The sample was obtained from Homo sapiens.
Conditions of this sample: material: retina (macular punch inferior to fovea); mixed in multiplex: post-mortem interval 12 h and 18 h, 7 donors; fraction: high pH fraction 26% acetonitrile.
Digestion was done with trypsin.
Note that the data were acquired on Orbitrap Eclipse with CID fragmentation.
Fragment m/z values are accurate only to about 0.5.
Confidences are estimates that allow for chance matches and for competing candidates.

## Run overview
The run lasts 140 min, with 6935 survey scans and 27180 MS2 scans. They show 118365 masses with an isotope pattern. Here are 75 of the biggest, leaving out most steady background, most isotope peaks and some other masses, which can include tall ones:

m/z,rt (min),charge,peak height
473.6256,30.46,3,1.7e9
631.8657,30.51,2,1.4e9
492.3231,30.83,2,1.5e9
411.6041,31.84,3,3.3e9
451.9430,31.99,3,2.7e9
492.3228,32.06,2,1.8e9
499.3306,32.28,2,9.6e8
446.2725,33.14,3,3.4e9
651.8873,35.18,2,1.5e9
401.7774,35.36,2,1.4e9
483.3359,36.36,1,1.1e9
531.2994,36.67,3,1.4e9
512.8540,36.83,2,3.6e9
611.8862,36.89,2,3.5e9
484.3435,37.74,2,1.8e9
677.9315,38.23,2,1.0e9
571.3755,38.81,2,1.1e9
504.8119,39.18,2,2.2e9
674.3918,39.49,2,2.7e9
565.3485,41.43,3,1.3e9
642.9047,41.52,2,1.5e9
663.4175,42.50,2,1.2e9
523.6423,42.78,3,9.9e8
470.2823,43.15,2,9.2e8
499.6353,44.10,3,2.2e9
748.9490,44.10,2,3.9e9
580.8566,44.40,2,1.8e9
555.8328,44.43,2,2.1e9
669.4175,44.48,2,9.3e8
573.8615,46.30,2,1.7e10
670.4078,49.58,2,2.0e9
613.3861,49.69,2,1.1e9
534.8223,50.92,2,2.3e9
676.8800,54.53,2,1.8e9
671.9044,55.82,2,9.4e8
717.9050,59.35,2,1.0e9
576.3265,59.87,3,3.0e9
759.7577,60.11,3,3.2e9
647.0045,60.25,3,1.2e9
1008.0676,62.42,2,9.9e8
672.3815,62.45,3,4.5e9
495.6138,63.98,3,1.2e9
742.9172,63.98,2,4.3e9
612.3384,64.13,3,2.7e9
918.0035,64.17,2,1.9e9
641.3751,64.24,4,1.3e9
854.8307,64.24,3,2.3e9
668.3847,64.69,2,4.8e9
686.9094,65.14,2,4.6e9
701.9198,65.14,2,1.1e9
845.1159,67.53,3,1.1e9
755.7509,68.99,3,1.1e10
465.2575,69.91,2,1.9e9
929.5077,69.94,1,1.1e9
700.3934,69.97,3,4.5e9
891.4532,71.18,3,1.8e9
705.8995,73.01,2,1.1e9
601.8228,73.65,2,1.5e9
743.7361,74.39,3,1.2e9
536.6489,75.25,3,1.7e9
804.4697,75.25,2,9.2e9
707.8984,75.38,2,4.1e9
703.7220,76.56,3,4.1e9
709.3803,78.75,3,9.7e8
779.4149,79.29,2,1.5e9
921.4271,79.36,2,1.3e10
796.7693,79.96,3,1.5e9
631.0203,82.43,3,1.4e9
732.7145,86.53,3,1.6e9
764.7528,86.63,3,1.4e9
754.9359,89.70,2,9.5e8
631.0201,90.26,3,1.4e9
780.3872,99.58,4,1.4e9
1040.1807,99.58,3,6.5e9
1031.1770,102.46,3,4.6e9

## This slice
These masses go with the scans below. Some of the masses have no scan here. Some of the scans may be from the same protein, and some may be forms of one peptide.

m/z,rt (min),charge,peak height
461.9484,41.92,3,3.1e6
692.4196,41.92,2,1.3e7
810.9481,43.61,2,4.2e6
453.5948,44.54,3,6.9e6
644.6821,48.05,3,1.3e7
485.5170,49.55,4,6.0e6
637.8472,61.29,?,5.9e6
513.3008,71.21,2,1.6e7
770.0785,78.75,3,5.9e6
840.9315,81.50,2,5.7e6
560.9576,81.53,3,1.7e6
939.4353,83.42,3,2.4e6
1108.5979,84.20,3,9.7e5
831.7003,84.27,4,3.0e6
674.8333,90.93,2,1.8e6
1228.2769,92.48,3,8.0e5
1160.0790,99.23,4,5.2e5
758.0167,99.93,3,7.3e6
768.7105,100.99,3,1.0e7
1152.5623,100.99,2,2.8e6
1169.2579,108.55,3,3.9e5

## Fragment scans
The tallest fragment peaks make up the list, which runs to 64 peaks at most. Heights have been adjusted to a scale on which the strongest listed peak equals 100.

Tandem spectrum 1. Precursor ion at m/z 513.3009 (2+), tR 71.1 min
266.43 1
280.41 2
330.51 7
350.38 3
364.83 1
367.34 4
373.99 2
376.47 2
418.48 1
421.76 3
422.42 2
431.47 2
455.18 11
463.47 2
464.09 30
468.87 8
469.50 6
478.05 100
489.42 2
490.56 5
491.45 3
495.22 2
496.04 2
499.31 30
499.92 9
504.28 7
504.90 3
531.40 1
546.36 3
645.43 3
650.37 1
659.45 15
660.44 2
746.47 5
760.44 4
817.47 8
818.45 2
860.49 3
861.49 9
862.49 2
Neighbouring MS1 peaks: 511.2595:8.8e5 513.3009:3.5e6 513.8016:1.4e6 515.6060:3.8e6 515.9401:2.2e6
Plausible peptides:
- (+304.21)-AIGISNF [40%]
- (+304.21)-ALGLSNF [40%]
I/L variants: identical fragment masses.
Peak assignments (best match): [(489.42, "b2+"), (504.28, "p-H2O++"), (546.36, "b3+"), (659.45, "b4+"), (660.44, "b4+ isotope"), (746.47, "b5+"), (860.49, "b6+")]

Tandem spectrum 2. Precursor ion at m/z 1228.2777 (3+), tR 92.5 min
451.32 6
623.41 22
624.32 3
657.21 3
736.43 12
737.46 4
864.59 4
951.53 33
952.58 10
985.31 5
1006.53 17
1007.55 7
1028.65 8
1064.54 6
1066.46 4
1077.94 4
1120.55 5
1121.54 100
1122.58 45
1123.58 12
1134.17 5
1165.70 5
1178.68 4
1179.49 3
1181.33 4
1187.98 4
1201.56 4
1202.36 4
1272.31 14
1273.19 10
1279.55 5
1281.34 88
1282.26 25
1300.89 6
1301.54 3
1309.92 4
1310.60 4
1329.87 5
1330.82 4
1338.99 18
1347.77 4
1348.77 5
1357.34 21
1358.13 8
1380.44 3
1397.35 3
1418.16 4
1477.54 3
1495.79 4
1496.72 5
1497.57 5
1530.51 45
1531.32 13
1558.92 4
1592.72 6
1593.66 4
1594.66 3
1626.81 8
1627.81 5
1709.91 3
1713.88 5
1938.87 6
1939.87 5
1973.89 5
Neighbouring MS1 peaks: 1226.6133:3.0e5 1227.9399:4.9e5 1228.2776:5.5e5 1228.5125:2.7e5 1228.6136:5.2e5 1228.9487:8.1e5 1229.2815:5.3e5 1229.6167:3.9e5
Plausible peptides:
- (+304.21)-YFDLYDPPPDVSC(+57.02)VDVDTNTISQIGDK(+304.21) isolated at M+1 [99%]
Peak assignments: [(451.32, "y1+"), (623.41, "y3+"), (624.32, "y3+ isotope"), (736.43, "y4+"), (737.46, "y4+ isotope"), (864.59, "y5+"), (951.53, "y6+"), (952.58, "y6+ isotope"), (1006.53, "b5+"), (1007.55, "b5+ isotope"), (1028.65, "y16++"), (1064.54, "y7+"), (1077.94, "y17++"), (1121.54, "b6+"), (1122.58, "b6+ isotope"), (1165.70, "y8+"), (1272.31, "y21-H2O++"), (1281.34, "y21++"), (1338.99, "y22++"), (1357.34, "b21-H2O++"), (1495.79, "y11+"), (1530.51, "b24++"), (1558.92, "b25++"), (1626.81, "b11+"), (1627.81, "b11+ isotope"), (1709.91, "y13+"), (1713.88, "b12+")]

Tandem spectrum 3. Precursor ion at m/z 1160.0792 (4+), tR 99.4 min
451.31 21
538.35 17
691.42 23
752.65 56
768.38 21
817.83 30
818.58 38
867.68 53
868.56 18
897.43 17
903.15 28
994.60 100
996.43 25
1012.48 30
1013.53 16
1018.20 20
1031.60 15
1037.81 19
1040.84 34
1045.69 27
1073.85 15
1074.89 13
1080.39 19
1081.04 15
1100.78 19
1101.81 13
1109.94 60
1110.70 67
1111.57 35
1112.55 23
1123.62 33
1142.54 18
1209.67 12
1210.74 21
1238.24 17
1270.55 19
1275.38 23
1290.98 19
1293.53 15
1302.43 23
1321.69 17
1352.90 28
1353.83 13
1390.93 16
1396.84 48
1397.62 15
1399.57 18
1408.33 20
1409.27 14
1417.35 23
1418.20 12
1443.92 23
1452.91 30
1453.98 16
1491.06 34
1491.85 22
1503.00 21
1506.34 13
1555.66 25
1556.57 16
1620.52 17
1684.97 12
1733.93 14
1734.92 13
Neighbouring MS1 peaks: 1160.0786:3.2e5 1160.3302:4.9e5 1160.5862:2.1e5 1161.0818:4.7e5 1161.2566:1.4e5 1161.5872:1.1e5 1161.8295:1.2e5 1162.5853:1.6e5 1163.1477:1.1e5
Plausible peptides:
- (+304.21)-TDVATGFDPLSLLVAETEQQQK(+304.21)EEEEEDEDDSK(+304.21) [99%]
Peak assignments: [(451.31, "y1+"), (538.35, "y2+"), (691.42, "b4+"), (768.38, "y4+"), (867.68, "b14++"), (897.43, "y5+"), (996.43, "b7+"), (1012.48, "y6+"), (1013.53, "y6+ isotope"), (1018.20, "b17++"), (1045.69, "y12++"), (1073.85, "b18-H2O++"), (1109.94, "y13++"), (1210.74, "b20++"), (1270.55, "y8+"), (1302.43, "y16++"), (1321.69, "b10+"), (1352.90, "y17++"), (1399.57, "y9+"), (1408.33, "y18-H2O++"), (1417.35, "y18++"), (1452.91, "y19++"), (1491.06, "b22++"), (1555.66, "b23++"), (1733.93, "b14+"), (1734.92, "b14+ isotope")]

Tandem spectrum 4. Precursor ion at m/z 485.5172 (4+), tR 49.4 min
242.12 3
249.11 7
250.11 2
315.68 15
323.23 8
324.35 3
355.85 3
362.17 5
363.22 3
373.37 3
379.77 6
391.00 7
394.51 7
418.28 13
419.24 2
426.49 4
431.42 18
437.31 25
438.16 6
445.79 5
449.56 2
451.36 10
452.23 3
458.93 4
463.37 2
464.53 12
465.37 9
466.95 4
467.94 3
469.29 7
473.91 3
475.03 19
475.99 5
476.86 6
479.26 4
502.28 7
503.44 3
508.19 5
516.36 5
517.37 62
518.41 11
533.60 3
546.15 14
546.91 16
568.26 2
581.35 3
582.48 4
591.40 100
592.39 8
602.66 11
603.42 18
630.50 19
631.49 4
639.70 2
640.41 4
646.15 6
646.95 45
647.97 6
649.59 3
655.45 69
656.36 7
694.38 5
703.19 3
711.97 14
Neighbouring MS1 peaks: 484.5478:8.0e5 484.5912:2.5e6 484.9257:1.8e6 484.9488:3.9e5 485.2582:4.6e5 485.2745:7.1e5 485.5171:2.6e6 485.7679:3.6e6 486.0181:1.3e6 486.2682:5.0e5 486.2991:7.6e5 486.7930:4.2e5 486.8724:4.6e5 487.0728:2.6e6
Plausible peptides:
- (+304.21)-IVLQN(+0.98)GAHEVFNHR [95%]
Peak assignments: [(418.28, "b1+"), (419.24, "b1+ isotope"), (437.31, "y11+++ or b5++"), (475.03, "y12+++"), (517.37, "b2+"), (518.41, "b2+ isotope"), (591.40, "y10++"), (630.50, "b3+"), (631.49, "b3+ isotope"), (655.45, "y11++"), (711.97, "y12++")]

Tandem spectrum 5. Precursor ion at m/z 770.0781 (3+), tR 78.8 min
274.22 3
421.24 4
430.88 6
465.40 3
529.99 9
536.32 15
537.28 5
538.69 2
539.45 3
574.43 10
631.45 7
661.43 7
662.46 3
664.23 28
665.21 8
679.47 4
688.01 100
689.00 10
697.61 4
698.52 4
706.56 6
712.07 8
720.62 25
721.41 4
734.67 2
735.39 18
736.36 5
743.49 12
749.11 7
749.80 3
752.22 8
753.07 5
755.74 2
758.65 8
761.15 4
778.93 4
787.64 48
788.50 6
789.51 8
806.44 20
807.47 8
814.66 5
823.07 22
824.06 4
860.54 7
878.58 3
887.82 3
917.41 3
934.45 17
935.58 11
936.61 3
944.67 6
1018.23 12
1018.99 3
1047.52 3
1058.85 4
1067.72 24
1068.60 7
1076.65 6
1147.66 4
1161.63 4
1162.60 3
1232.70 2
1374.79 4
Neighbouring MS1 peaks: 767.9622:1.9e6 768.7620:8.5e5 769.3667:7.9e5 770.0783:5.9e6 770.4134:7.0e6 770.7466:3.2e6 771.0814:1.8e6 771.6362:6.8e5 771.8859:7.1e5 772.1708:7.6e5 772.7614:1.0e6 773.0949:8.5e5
Plausible peptides:
- (+304.21)-GSLVQASEANLQAAQDFVR [99%]
Peak assignments: [(274.22, "y2+"), (536.32, "y4+"), (537.28, "y4+ isotope"), (574.43, "b9++"), (631.45, "b10++"), (661.43, "b4+"), (662.46, "b4+ isotope"), (664.23, "y5+"), (665.21, "y5+ isotope"), (688.01, "b11++"), (735.39, "y6+"), (736.36, "y6+ isotope"), (787.64, "b13++"), (789.51, "b5+"), (806.44, "y7+"), (807.47, "y7+ isotope"), (823.07, "b14++"), (860.54, "b6+"), (934.45, "y8+"), (935.58, "y8+ isotope"), (944.67, "b16++"), (1018.23, "b17++"), (1047.52, "y9+"), (1067.72, "b18++"), (1076.65, "b8+"), (1147.66, "b9+"), (1161.63, "y10+"), (1162.60, "y10+ isotope"), (1232.70, "y11+"), (1374.79, "b11+")]

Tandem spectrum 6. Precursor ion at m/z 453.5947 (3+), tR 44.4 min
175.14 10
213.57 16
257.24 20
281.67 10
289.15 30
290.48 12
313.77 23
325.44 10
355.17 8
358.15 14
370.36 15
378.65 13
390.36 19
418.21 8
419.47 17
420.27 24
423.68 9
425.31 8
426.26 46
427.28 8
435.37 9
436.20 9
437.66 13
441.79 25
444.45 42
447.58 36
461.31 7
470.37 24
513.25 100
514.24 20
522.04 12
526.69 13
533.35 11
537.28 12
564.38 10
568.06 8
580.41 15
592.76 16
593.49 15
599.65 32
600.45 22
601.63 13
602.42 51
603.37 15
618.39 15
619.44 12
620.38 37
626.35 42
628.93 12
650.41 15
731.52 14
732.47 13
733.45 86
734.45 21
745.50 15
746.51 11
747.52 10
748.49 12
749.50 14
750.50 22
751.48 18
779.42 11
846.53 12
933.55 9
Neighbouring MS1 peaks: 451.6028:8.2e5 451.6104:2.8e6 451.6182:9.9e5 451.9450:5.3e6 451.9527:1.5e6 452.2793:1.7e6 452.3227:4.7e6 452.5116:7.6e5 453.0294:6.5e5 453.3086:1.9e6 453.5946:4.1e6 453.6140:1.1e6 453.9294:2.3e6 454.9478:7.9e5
Plausible peptides:
- (+304.21)-DLSLLSHGGR [99%]
Peak assignments: [(175.14, "y1+"), (257.24, "y5++"), (289.15, "y3+"), (313.77, "y6++"), (370.36, "y7++"), (420.27, "b1+"), (423.68, "b5++"), (426.26, "y4+"), (427.28, "y4+ isotope"), (447.58, "p-H2O+++"), (461.31, "y9-H2O++"), (470.37, "y9++"), (513.25, "y5+"), (514.24, "y5+ isotope"), (533.35, "b2+"), (564.38, "b8++"), (592.76, "b9++"), (602.42, "b3-H2O+"), (603.37, "b3-H2O+ isotope"), (620.38, "b3+"), (626.35, "y6+"), (733.45, "b4+"), (734.45, "b4+ isotope"), (846.53, "b5+"), (933.55, "b6+")]

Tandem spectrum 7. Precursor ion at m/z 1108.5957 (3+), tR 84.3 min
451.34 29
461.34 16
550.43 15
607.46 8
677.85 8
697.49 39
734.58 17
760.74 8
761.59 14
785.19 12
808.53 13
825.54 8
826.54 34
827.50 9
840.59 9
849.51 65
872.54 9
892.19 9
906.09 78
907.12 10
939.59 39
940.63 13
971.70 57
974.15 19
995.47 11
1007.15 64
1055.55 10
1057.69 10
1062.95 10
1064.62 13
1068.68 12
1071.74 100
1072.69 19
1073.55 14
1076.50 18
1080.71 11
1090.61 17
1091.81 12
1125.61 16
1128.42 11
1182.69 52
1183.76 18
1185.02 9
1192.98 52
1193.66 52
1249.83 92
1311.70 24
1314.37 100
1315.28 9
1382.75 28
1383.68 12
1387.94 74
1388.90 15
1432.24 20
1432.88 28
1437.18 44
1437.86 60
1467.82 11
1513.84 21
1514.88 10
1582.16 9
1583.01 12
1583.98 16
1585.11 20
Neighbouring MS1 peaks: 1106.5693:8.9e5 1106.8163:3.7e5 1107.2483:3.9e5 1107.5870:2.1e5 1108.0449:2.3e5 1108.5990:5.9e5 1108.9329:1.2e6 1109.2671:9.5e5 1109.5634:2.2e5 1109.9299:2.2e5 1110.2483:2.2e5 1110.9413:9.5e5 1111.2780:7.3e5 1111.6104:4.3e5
Plausible peptides:
- (+304.21)-RPPPSSVNTGGITEIMAEGGELEFVK(+304.21) [99%]
Peak assignments: [(451.34, "y1+"), (461.34, "b1+"), (550.43, "y2+"), (677.85, "b11++"), (697.49, "y3+"), (734.58, "b12++ or b4-H2O+"), (785.19, "b13++"), (808.53, "y4-H2O+"), (826.54, "y4+"), (827.50, "y4+ isotope"), (840.59, "b14-H2O++"), (849.51, "b14++"), (906.09, "b15++"), (939.59, "y5+"), (940.63, "y5+ isotope"), (971.70, "b16++"), (1007.15, "b17++"), (1068.68, "y6+"), (1071.74, "b18++"), (1125.61, "y7+"), (1182.69, "y8+"), (1183.76, "y8+ isotope"), (1192.98, "b21++"), (1249.83, "b22++"), (1311.70, "y9+"), (1314.37, "b23++"), (1382.75, "y10+"), (1387.94, "b24++"), (1432.24, "y25++"), (1437.18, "b25++"), (1467.82, "b12+"), (1513.84, "y11+"), (1514.88, "y11+ isotope")]

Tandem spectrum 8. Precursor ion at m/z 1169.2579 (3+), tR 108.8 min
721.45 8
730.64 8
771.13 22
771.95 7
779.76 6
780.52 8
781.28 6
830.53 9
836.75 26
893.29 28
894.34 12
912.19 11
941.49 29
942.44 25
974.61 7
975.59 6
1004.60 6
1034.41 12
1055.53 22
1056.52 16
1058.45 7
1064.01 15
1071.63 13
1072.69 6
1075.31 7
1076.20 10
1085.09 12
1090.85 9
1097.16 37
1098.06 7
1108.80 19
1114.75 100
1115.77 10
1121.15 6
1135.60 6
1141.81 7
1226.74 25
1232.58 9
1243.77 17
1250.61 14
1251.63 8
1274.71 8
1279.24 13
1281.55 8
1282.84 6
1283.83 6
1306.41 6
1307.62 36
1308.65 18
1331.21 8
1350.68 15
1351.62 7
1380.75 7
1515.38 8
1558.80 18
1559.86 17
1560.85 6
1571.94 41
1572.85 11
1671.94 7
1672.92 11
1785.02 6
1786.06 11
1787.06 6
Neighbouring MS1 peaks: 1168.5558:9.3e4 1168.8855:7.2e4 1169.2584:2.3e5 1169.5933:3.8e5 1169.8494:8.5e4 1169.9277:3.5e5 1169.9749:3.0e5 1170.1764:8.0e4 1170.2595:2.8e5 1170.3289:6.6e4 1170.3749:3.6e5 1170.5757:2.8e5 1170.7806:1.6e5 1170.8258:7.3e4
Plausible peptides:
- (+304.21)-AGGLGINLATADTVIIYDSDWNPHNDIQAF [90%]
Peak assignments: [(730.64, "b13++"), (836.75, "b15++"), (893.29, "b16++"), (941.49, "y8+"), (1055.53, "y9+"), (1056.52, "y9+ isotope"), (1071.63, "b9+"), (1072.69, "b9+ isotope"), (1243.77, "b11+"), (1558.80, "y13+ or b14+"), (1671.94, "b15+"), (1785.02, "b16+")]

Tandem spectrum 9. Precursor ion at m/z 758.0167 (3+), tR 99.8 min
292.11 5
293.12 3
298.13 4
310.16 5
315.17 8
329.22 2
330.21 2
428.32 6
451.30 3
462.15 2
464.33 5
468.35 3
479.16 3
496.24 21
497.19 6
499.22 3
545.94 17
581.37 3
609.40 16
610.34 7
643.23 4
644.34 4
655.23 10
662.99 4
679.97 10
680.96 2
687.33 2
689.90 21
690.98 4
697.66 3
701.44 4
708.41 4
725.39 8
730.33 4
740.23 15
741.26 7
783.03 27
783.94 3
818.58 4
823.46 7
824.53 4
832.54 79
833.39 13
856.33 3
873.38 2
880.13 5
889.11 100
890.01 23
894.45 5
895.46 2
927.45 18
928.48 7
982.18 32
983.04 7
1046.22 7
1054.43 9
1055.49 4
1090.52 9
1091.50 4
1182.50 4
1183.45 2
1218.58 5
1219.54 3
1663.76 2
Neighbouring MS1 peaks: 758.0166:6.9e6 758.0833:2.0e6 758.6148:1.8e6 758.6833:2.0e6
Plausible peptides:
- (+304.21)-YLC(+57.02)DAYQC(+57.02)ADVIWQY [99%]
Peak assignments: [(292.11, "y2-H2O+"), (310.16, "y2+"), (468.35, "b1+"), (479.16, "y3-NH3+"), (496.24, "y3+"), (497.19, "y3+ isotope"), (545.94, "b6++"), (581.37, "b2+"), (609.40, "y4+"), (610.34, "y4+ isotope"), (689.90, "b8++"), (708.41, "y5+"), (725.39, "b9++"), (783.03, "b10++"), (832.54, "b11++"), (856.33, "b4+"), (889.11, "b12++"), (894.45, "y7+"), (895.46, "y7+ isotope"), (927.45, "b5+"), (928.48, "b5+ isotope"), (982.18, "b13++"), (1046.22, "b14++"), (1054.43, "y8+"), (1055.49, "y8+ isotope"), (1090.52, "b6+"), (1091.50, "b6+ isotope"), (1182.50, "y9+"), (1183.45, "y9+ isotope"), (1218.58, "b7+"), (1219.54, "b7+ isotope"), (1663.76, "b11+")]

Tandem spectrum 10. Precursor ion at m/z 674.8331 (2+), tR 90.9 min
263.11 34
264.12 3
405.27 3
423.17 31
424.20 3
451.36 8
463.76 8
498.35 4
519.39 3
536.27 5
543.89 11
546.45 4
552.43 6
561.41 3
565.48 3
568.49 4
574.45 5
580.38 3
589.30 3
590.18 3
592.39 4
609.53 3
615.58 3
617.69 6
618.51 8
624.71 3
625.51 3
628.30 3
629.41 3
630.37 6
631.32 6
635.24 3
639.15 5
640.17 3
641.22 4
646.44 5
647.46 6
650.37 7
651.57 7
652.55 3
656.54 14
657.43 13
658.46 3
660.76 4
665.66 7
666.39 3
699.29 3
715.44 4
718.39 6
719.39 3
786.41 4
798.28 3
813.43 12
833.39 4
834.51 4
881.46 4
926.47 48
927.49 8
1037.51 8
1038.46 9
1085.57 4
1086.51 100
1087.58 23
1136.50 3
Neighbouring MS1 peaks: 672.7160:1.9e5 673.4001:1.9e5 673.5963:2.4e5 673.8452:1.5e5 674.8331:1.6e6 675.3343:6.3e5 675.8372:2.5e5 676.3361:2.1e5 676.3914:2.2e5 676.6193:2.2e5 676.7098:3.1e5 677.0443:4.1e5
Plausible peptides:
- (+304.21)-DVMYIC(+57.02)PF [99%]
Peak assignments: [(263.11, "y2+"), (423.17, "y3+"), (424.20, "y3+ isotope"), (519.39, "b2+"), (536.27, "y4+"), (650.37, "b3+"), (699.29, "y5+"), (813.43, "b4+"), (926.47, "b5+"), (927.49, "b5+ isotope"), (1086.51, "b6+"), (1087.58, "b6+ isotope")]

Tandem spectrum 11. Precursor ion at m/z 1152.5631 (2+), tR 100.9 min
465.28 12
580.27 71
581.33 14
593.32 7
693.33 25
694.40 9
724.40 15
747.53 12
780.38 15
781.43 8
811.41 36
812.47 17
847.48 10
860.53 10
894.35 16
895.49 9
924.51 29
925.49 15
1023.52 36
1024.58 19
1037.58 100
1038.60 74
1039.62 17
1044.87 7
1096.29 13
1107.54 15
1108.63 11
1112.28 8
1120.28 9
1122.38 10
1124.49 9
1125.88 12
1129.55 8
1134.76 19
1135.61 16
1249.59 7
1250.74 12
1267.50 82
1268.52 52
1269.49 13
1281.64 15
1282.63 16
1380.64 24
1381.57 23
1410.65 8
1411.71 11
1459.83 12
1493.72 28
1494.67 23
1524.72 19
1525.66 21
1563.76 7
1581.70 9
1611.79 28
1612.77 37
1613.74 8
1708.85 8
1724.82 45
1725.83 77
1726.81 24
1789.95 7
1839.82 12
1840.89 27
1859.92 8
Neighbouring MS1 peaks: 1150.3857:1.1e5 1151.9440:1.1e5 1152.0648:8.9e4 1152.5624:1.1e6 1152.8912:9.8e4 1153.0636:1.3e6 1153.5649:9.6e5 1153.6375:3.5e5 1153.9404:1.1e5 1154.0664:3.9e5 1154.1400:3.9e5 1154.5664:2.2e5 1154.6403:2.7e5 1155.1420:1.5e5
Plausible peptides:
- (+304.21)-C(+57.02)DLSNEEDILSMFSAIR [99%]
Peak assignments: [(465.28, "b1+"), (580.27, "b2+"), (581.33, "b2+ isotope"), (593.32, "y5+"), (693.33, "b3+"), (694.40, "b3+ isotope"), (724.40, "y6+"), (780.38, "b4+"), (781.43, "b4+ isotope"), (811.41, "y7+"), (812.47, "y7+ isotope"), (894.35, "b5+"), (895.49, "b5+ isotope"), (924.51, "y8+"), (925.49, "y8+ isotope"), (1023.52, "b6+"), (1024.58, "b6+ isotope"), (1037.58, "y9+"), (1038.60, "y9+ isotope"), (1124.49, "a7+"), (1249.59, "b8-H2O+"), (1267.50, "b8+"), (1268.52, "b8+ isotope"), (1281.64, "y11+"), (1380.64, "b9+"), (1381.57, "b9+ isotope"), (1410.65, "y12+"), (1493.72, "b10+"), (1494.67, "b10+ isotope"), (1524.72, "y13+"), (1525.66, "y13+ isotope"), (1563.76, "b11-NH3+"), (1611.79, "y14+"), (1724.82, "y15+"), (1839.82, "y16+"), (1840.89, "b13-H2O+")]

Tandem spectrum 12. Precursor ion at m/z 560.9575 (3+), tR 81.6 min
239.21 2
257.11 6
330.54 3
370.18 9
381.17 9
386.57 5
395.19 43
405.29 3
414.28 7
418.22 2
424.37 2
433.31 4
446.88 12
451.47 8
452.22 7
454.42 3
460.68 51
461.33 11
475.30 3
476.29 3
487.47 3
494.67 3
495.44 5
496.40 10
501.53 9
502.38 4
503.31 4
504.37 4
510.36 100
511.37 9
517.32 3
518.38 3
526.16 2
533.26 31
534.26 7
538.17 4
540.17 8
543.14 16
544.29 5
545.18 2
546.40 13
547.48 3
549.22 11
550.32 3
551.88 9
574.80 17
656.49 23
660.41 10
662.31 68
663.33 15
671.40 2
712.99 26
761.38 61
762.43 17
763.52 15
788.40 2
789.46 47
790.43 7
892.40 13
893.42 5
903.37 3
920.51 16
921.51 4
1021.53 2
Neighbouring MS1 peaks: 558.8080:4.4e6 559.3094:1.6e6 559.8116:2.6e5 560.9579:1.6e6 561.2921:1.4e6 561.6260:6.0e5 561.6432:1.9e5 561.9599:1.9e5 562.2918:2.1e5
Plausible peptides:
- (+304.21)-AGLNEMVEYITH [99%]
Peak assignments: [(239.21, "y2-H2O+"), (257.11, "y2+"), (370.18, "y3+"), (381.17, "y6++"), (395.19, "b5++"), (405.29, "a2+"), (433.31, "b2+"), (446.88, "y7++"), (460.68, "b6++"), (510.36, "b7++"), (518.38, "a3+"), (533.26, "y4+"), (534.26, "y4+ isotope"), (546.40, "b3+"), (547.48, "b3+ isotope"), (574.80, "b8++"), (656.49, "b9++"), (660.41, "b4+"), (662.31, "y5+"), (663.33, "y5+ isotope"), (712.99, "b10++"), (761.38, "y6+"), (762.43, "y6+ isotope"), (789.46, "b5+"), (790.43, "b5+ isotope"), (892.40, "y7+"), (893.42, "y7+ isotope"), (920.51, "b6+"), (921.51, "b6+ isotope"), (1021.53, "y8+")]

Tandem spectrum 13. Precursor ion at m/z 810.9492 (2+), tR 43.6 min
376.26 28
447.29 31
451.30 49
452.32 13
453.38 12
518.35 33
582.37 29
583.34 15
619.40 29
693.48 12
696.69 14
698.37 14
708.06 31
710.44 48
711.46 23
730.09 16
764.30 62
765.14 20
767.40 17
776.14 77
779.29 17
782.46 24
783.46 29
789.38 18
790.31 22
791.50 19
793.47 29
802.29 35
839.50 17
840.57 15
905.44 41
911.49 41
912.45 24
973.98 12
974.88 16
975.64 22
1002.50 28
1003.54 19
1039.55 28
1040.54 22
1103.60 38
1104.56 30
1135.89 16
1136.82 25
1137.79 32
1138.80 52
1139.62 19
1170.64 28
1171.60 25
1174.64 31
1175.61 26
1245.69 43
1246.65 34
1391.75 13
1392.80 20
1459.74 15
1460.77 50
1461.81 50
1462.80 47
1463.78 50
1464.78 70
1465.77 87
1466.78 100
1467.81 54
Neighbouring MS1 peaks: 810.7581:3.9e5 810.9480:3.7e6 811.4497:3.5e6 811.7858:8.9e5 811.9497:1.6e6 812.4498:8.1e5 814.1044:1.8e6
Plausible peptides:
- (+304.21)-AAATYEQMK(+304.21) [99%]
Peak assignments: [(376.26, "b1+"), (447.29, "b2+"), (451.30, "y1+"), (452.32, "y1+ isotope"), (518.35, "b3+"), (582.37, "y2+"), (583.34, "y2+ isotope"), (619.40, "b4+"), (693.48, "y3-NH3+"), (710.44, "y3+"), (711.46, "y3+ isotope"), (782.46, "b5+"), (802.29, "p-H2O++"), (839.50, "y4+"), (911.49, "b6+"), (912.45, "b6+ isotope"), (1002.50, "y5+"), (1003.54, "y5+ isotope"), (1039.55, "b7+"), (1040.54, "b7+ isotope"), (1103.60, "y6+"), (1104.56, "y6+ isotope"), (1170.64, "b8+"), (1171.60, "b8+ isotope"), (1174.64, "y7+"), (1175.61, "y7+ isotope"), (1245.69, "y8+"), (1246.65, "y8+ isotope")]

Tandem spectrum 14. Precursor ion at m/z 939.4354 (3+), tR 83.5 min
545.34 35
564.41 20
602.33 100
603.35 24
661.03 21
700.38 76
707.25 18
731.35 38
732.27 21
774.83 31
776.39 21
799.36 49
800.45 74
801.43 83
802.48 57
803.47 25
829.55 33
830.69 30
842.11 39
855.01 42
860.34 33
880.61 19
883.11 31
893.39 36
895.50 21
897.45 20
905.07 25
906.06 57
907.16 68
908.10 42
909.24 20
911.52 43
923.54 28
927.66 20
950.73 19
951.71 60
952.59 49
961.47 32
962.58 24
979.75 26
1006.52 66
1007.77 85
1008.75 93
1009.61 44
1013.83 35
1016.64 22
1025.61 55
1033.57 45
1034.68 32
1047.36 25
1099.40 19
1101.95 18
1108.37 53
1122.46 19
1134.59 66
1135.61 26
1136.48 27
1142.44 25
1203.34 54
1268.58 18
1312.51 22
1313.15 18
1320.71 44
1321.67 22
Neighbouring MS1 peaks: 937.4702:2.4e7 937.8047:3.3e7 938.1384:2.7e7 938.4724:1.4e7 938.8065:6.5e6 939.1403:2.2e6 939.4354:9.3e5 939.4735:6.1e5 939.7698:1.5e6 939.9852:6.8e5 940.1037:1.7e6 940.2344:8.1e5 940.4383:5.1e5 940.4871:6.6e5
Plausible peptides:
- (+304.21)-DTGEWLGAWNNC(+57.02)FTEEGPSSVR [99%]
Peak assignments: [(545.34, "y5+"), (602.33, "y6+"), (603.35, "y6+ isotope"), (661.03, "b9++"), (707.25, "b4+"), (731.35, "y7+"), (732.27, "y7+ isotope"), (774.83, "b11++"), (842.11, "y14++"), (855.01, "b12++"), (860.34, "y8+"), (893.39, "b5+"), (906.06, "y16++"), (961.47, "y9+"), (1006.52, "b6+"), (1108.37, "b16++ or y10+"), (1134.59, "b8+"), (1135.61, "b8+ isotope"), (1136.48, "b17++"), (1268.58, "y11+"), (1320.71, "b9+")]

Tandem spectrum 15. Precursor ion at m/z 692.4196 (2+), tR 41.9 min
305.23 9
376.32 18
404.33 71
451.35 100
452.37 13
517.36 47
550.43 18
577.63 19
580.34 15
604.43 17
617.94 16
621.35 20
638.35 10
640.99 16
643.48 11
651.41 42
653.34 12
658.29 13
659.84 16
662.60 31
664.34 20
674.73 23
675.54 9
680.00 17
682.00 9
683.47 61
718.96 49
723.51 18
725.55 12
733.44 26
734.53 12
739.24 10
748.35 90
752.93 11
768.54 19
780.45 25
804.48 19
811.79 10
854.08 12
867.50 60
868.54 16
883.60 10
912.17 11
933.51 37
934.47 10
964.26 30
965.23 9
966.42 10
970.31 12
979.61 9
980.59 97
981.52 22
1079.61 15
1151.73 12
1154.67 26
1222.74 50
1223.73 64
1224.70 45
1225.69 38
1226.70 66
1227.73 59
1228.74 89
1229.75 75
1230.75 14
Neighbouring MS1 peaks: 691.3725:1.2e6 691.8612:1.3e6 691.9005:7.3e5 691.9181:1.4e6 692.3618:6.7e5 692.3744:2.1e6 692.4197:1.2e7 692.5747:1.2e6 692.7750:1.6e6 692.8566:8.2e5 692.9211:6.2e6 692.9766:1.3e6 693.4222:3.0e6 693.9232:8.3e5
Plausible peptides:
- (+304.21)-VISEAEK(+304.21) [99%]
Peak assignments: [(376.32, "a1+"), (404.33, "b1+"), (451.35, "y1+"), (452.37, "y1+ isotope"), (517.36, "b2+"), (580.34, "y2+"), (604.43, "b3+"), (651.41, "y3+"), (683.47, "p-H2O++"), (733.44, "b4+"), (734.53, "b4+ isotope"), (780.45, "y4+"), (804.48, "b5+"), (867.50, "y5+"), (868.54, "y5+ isotope"), (933.51, "b6+"), (934.47, "b6+ isotope"), (980.59, "y6+"), (981.52, "y6+ isotope")]

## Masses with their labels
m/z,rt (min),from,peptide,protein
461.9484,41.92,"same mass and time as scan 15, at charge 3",(+304.21)-VISEAEK(+304.21),HIBCH
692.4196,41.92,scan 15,(+304.21)-VISEAEK(+304.21),HIBCH
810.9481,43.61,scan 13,(+304.21)-AAATYEQMK(+304.21),DHRS11
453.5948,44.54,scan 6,(+304.21)-DLSLLSHGGR,CRYZ
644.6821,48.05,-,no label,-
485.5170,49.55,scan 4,(+304.21)-IVLQN(+0.98)GAHEVFNHR,CRYZ
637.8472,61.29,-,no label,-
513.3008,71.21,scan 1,(+304.21)-AIGISNF (I or L uncertain),AKR1B1 (or a close relative)
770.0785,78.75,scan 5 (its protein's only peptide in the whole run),(+304.21)-GSLVQASEANLQAAQDFVR,ITIH1 (rests on one peptide)
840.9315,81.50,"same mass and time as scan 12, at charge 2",(+304.21)-AGLNEMVEYITH,PPP2R5D
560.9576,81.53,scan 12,(+304.21)-AGLNEMVEYITH,PPP2R5D
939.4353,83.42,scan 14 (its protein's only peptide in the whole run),(+304.21)-DTGEWLGAWNNC(+57.02)FTEEGPSSVR,NHLRC3 (rests on one peptide)
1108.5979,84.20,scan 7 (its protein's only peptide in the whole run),(+304.21)-RPPPSSVNTGGITEIMAEGGELEFVK(+304.21),METTL16 (rests on one peptide)
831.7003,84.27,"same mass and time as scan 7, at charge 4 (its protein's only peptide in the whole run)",(+304.21)-RPPPSSVNTGGITEIMAEGGELEFVK(+304.21),METTL16 (rests on one peptide)
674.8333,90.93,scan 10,(+304.21)-DVMYIC(+57.02)PF,MTMR1
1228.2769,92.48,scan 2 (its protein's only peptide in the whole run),(+304.21)-YFDLYDPPPDVSC(+57.02)VDVDTNTISQIGDK(+304.21) isolated at M+1,DENND4A (rests on one peptide)
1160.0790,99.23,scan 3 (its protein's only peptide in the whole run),(+304.21)-TDVATGFDPLSLLVAETEQQQK(+304.21)EEEEEDEDDSK(+304.21),DENND4A (rests on one peptide)
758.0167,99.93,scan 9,(+304.21)-YLC(+57.02)DAYQC(+57.02)ADVIWQY,LANCL1
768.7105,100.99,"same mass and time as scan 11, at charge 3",(+304.21)-C(+57.02)DLSNEEDILSMFSAIR,DHRS11
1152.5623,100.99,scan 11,(+304.21)-C(+57.02)DLSNEEDILSMFSAIR,DHRS11
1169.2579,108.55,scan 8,(+304.21)-AGGLGINLATADTVIIYDSDWNPHNDIQAF,CHD4 (or a close relative)

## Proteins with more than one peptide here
- Scans 2 and 3: 2 peptides of C-myc promoter-binding protein (DENND4A, Q7Z401). These scans cover residues 474-500 and 1161-1193 of its 1863 residues.
- Scans 4 and 6: 2 peptides of Quinone oxidoreductase (CRYZ, Q08257). These scans cover residues 188-201 and 233-242 of its 329 residues.
- Scans 11 and 13: 2 peptides of Dehydrogenase/reductase SDR family member 11 (DHRS11, Q6UWP2). These scans cover residues 69-85 and 217-225 of its 260 residues.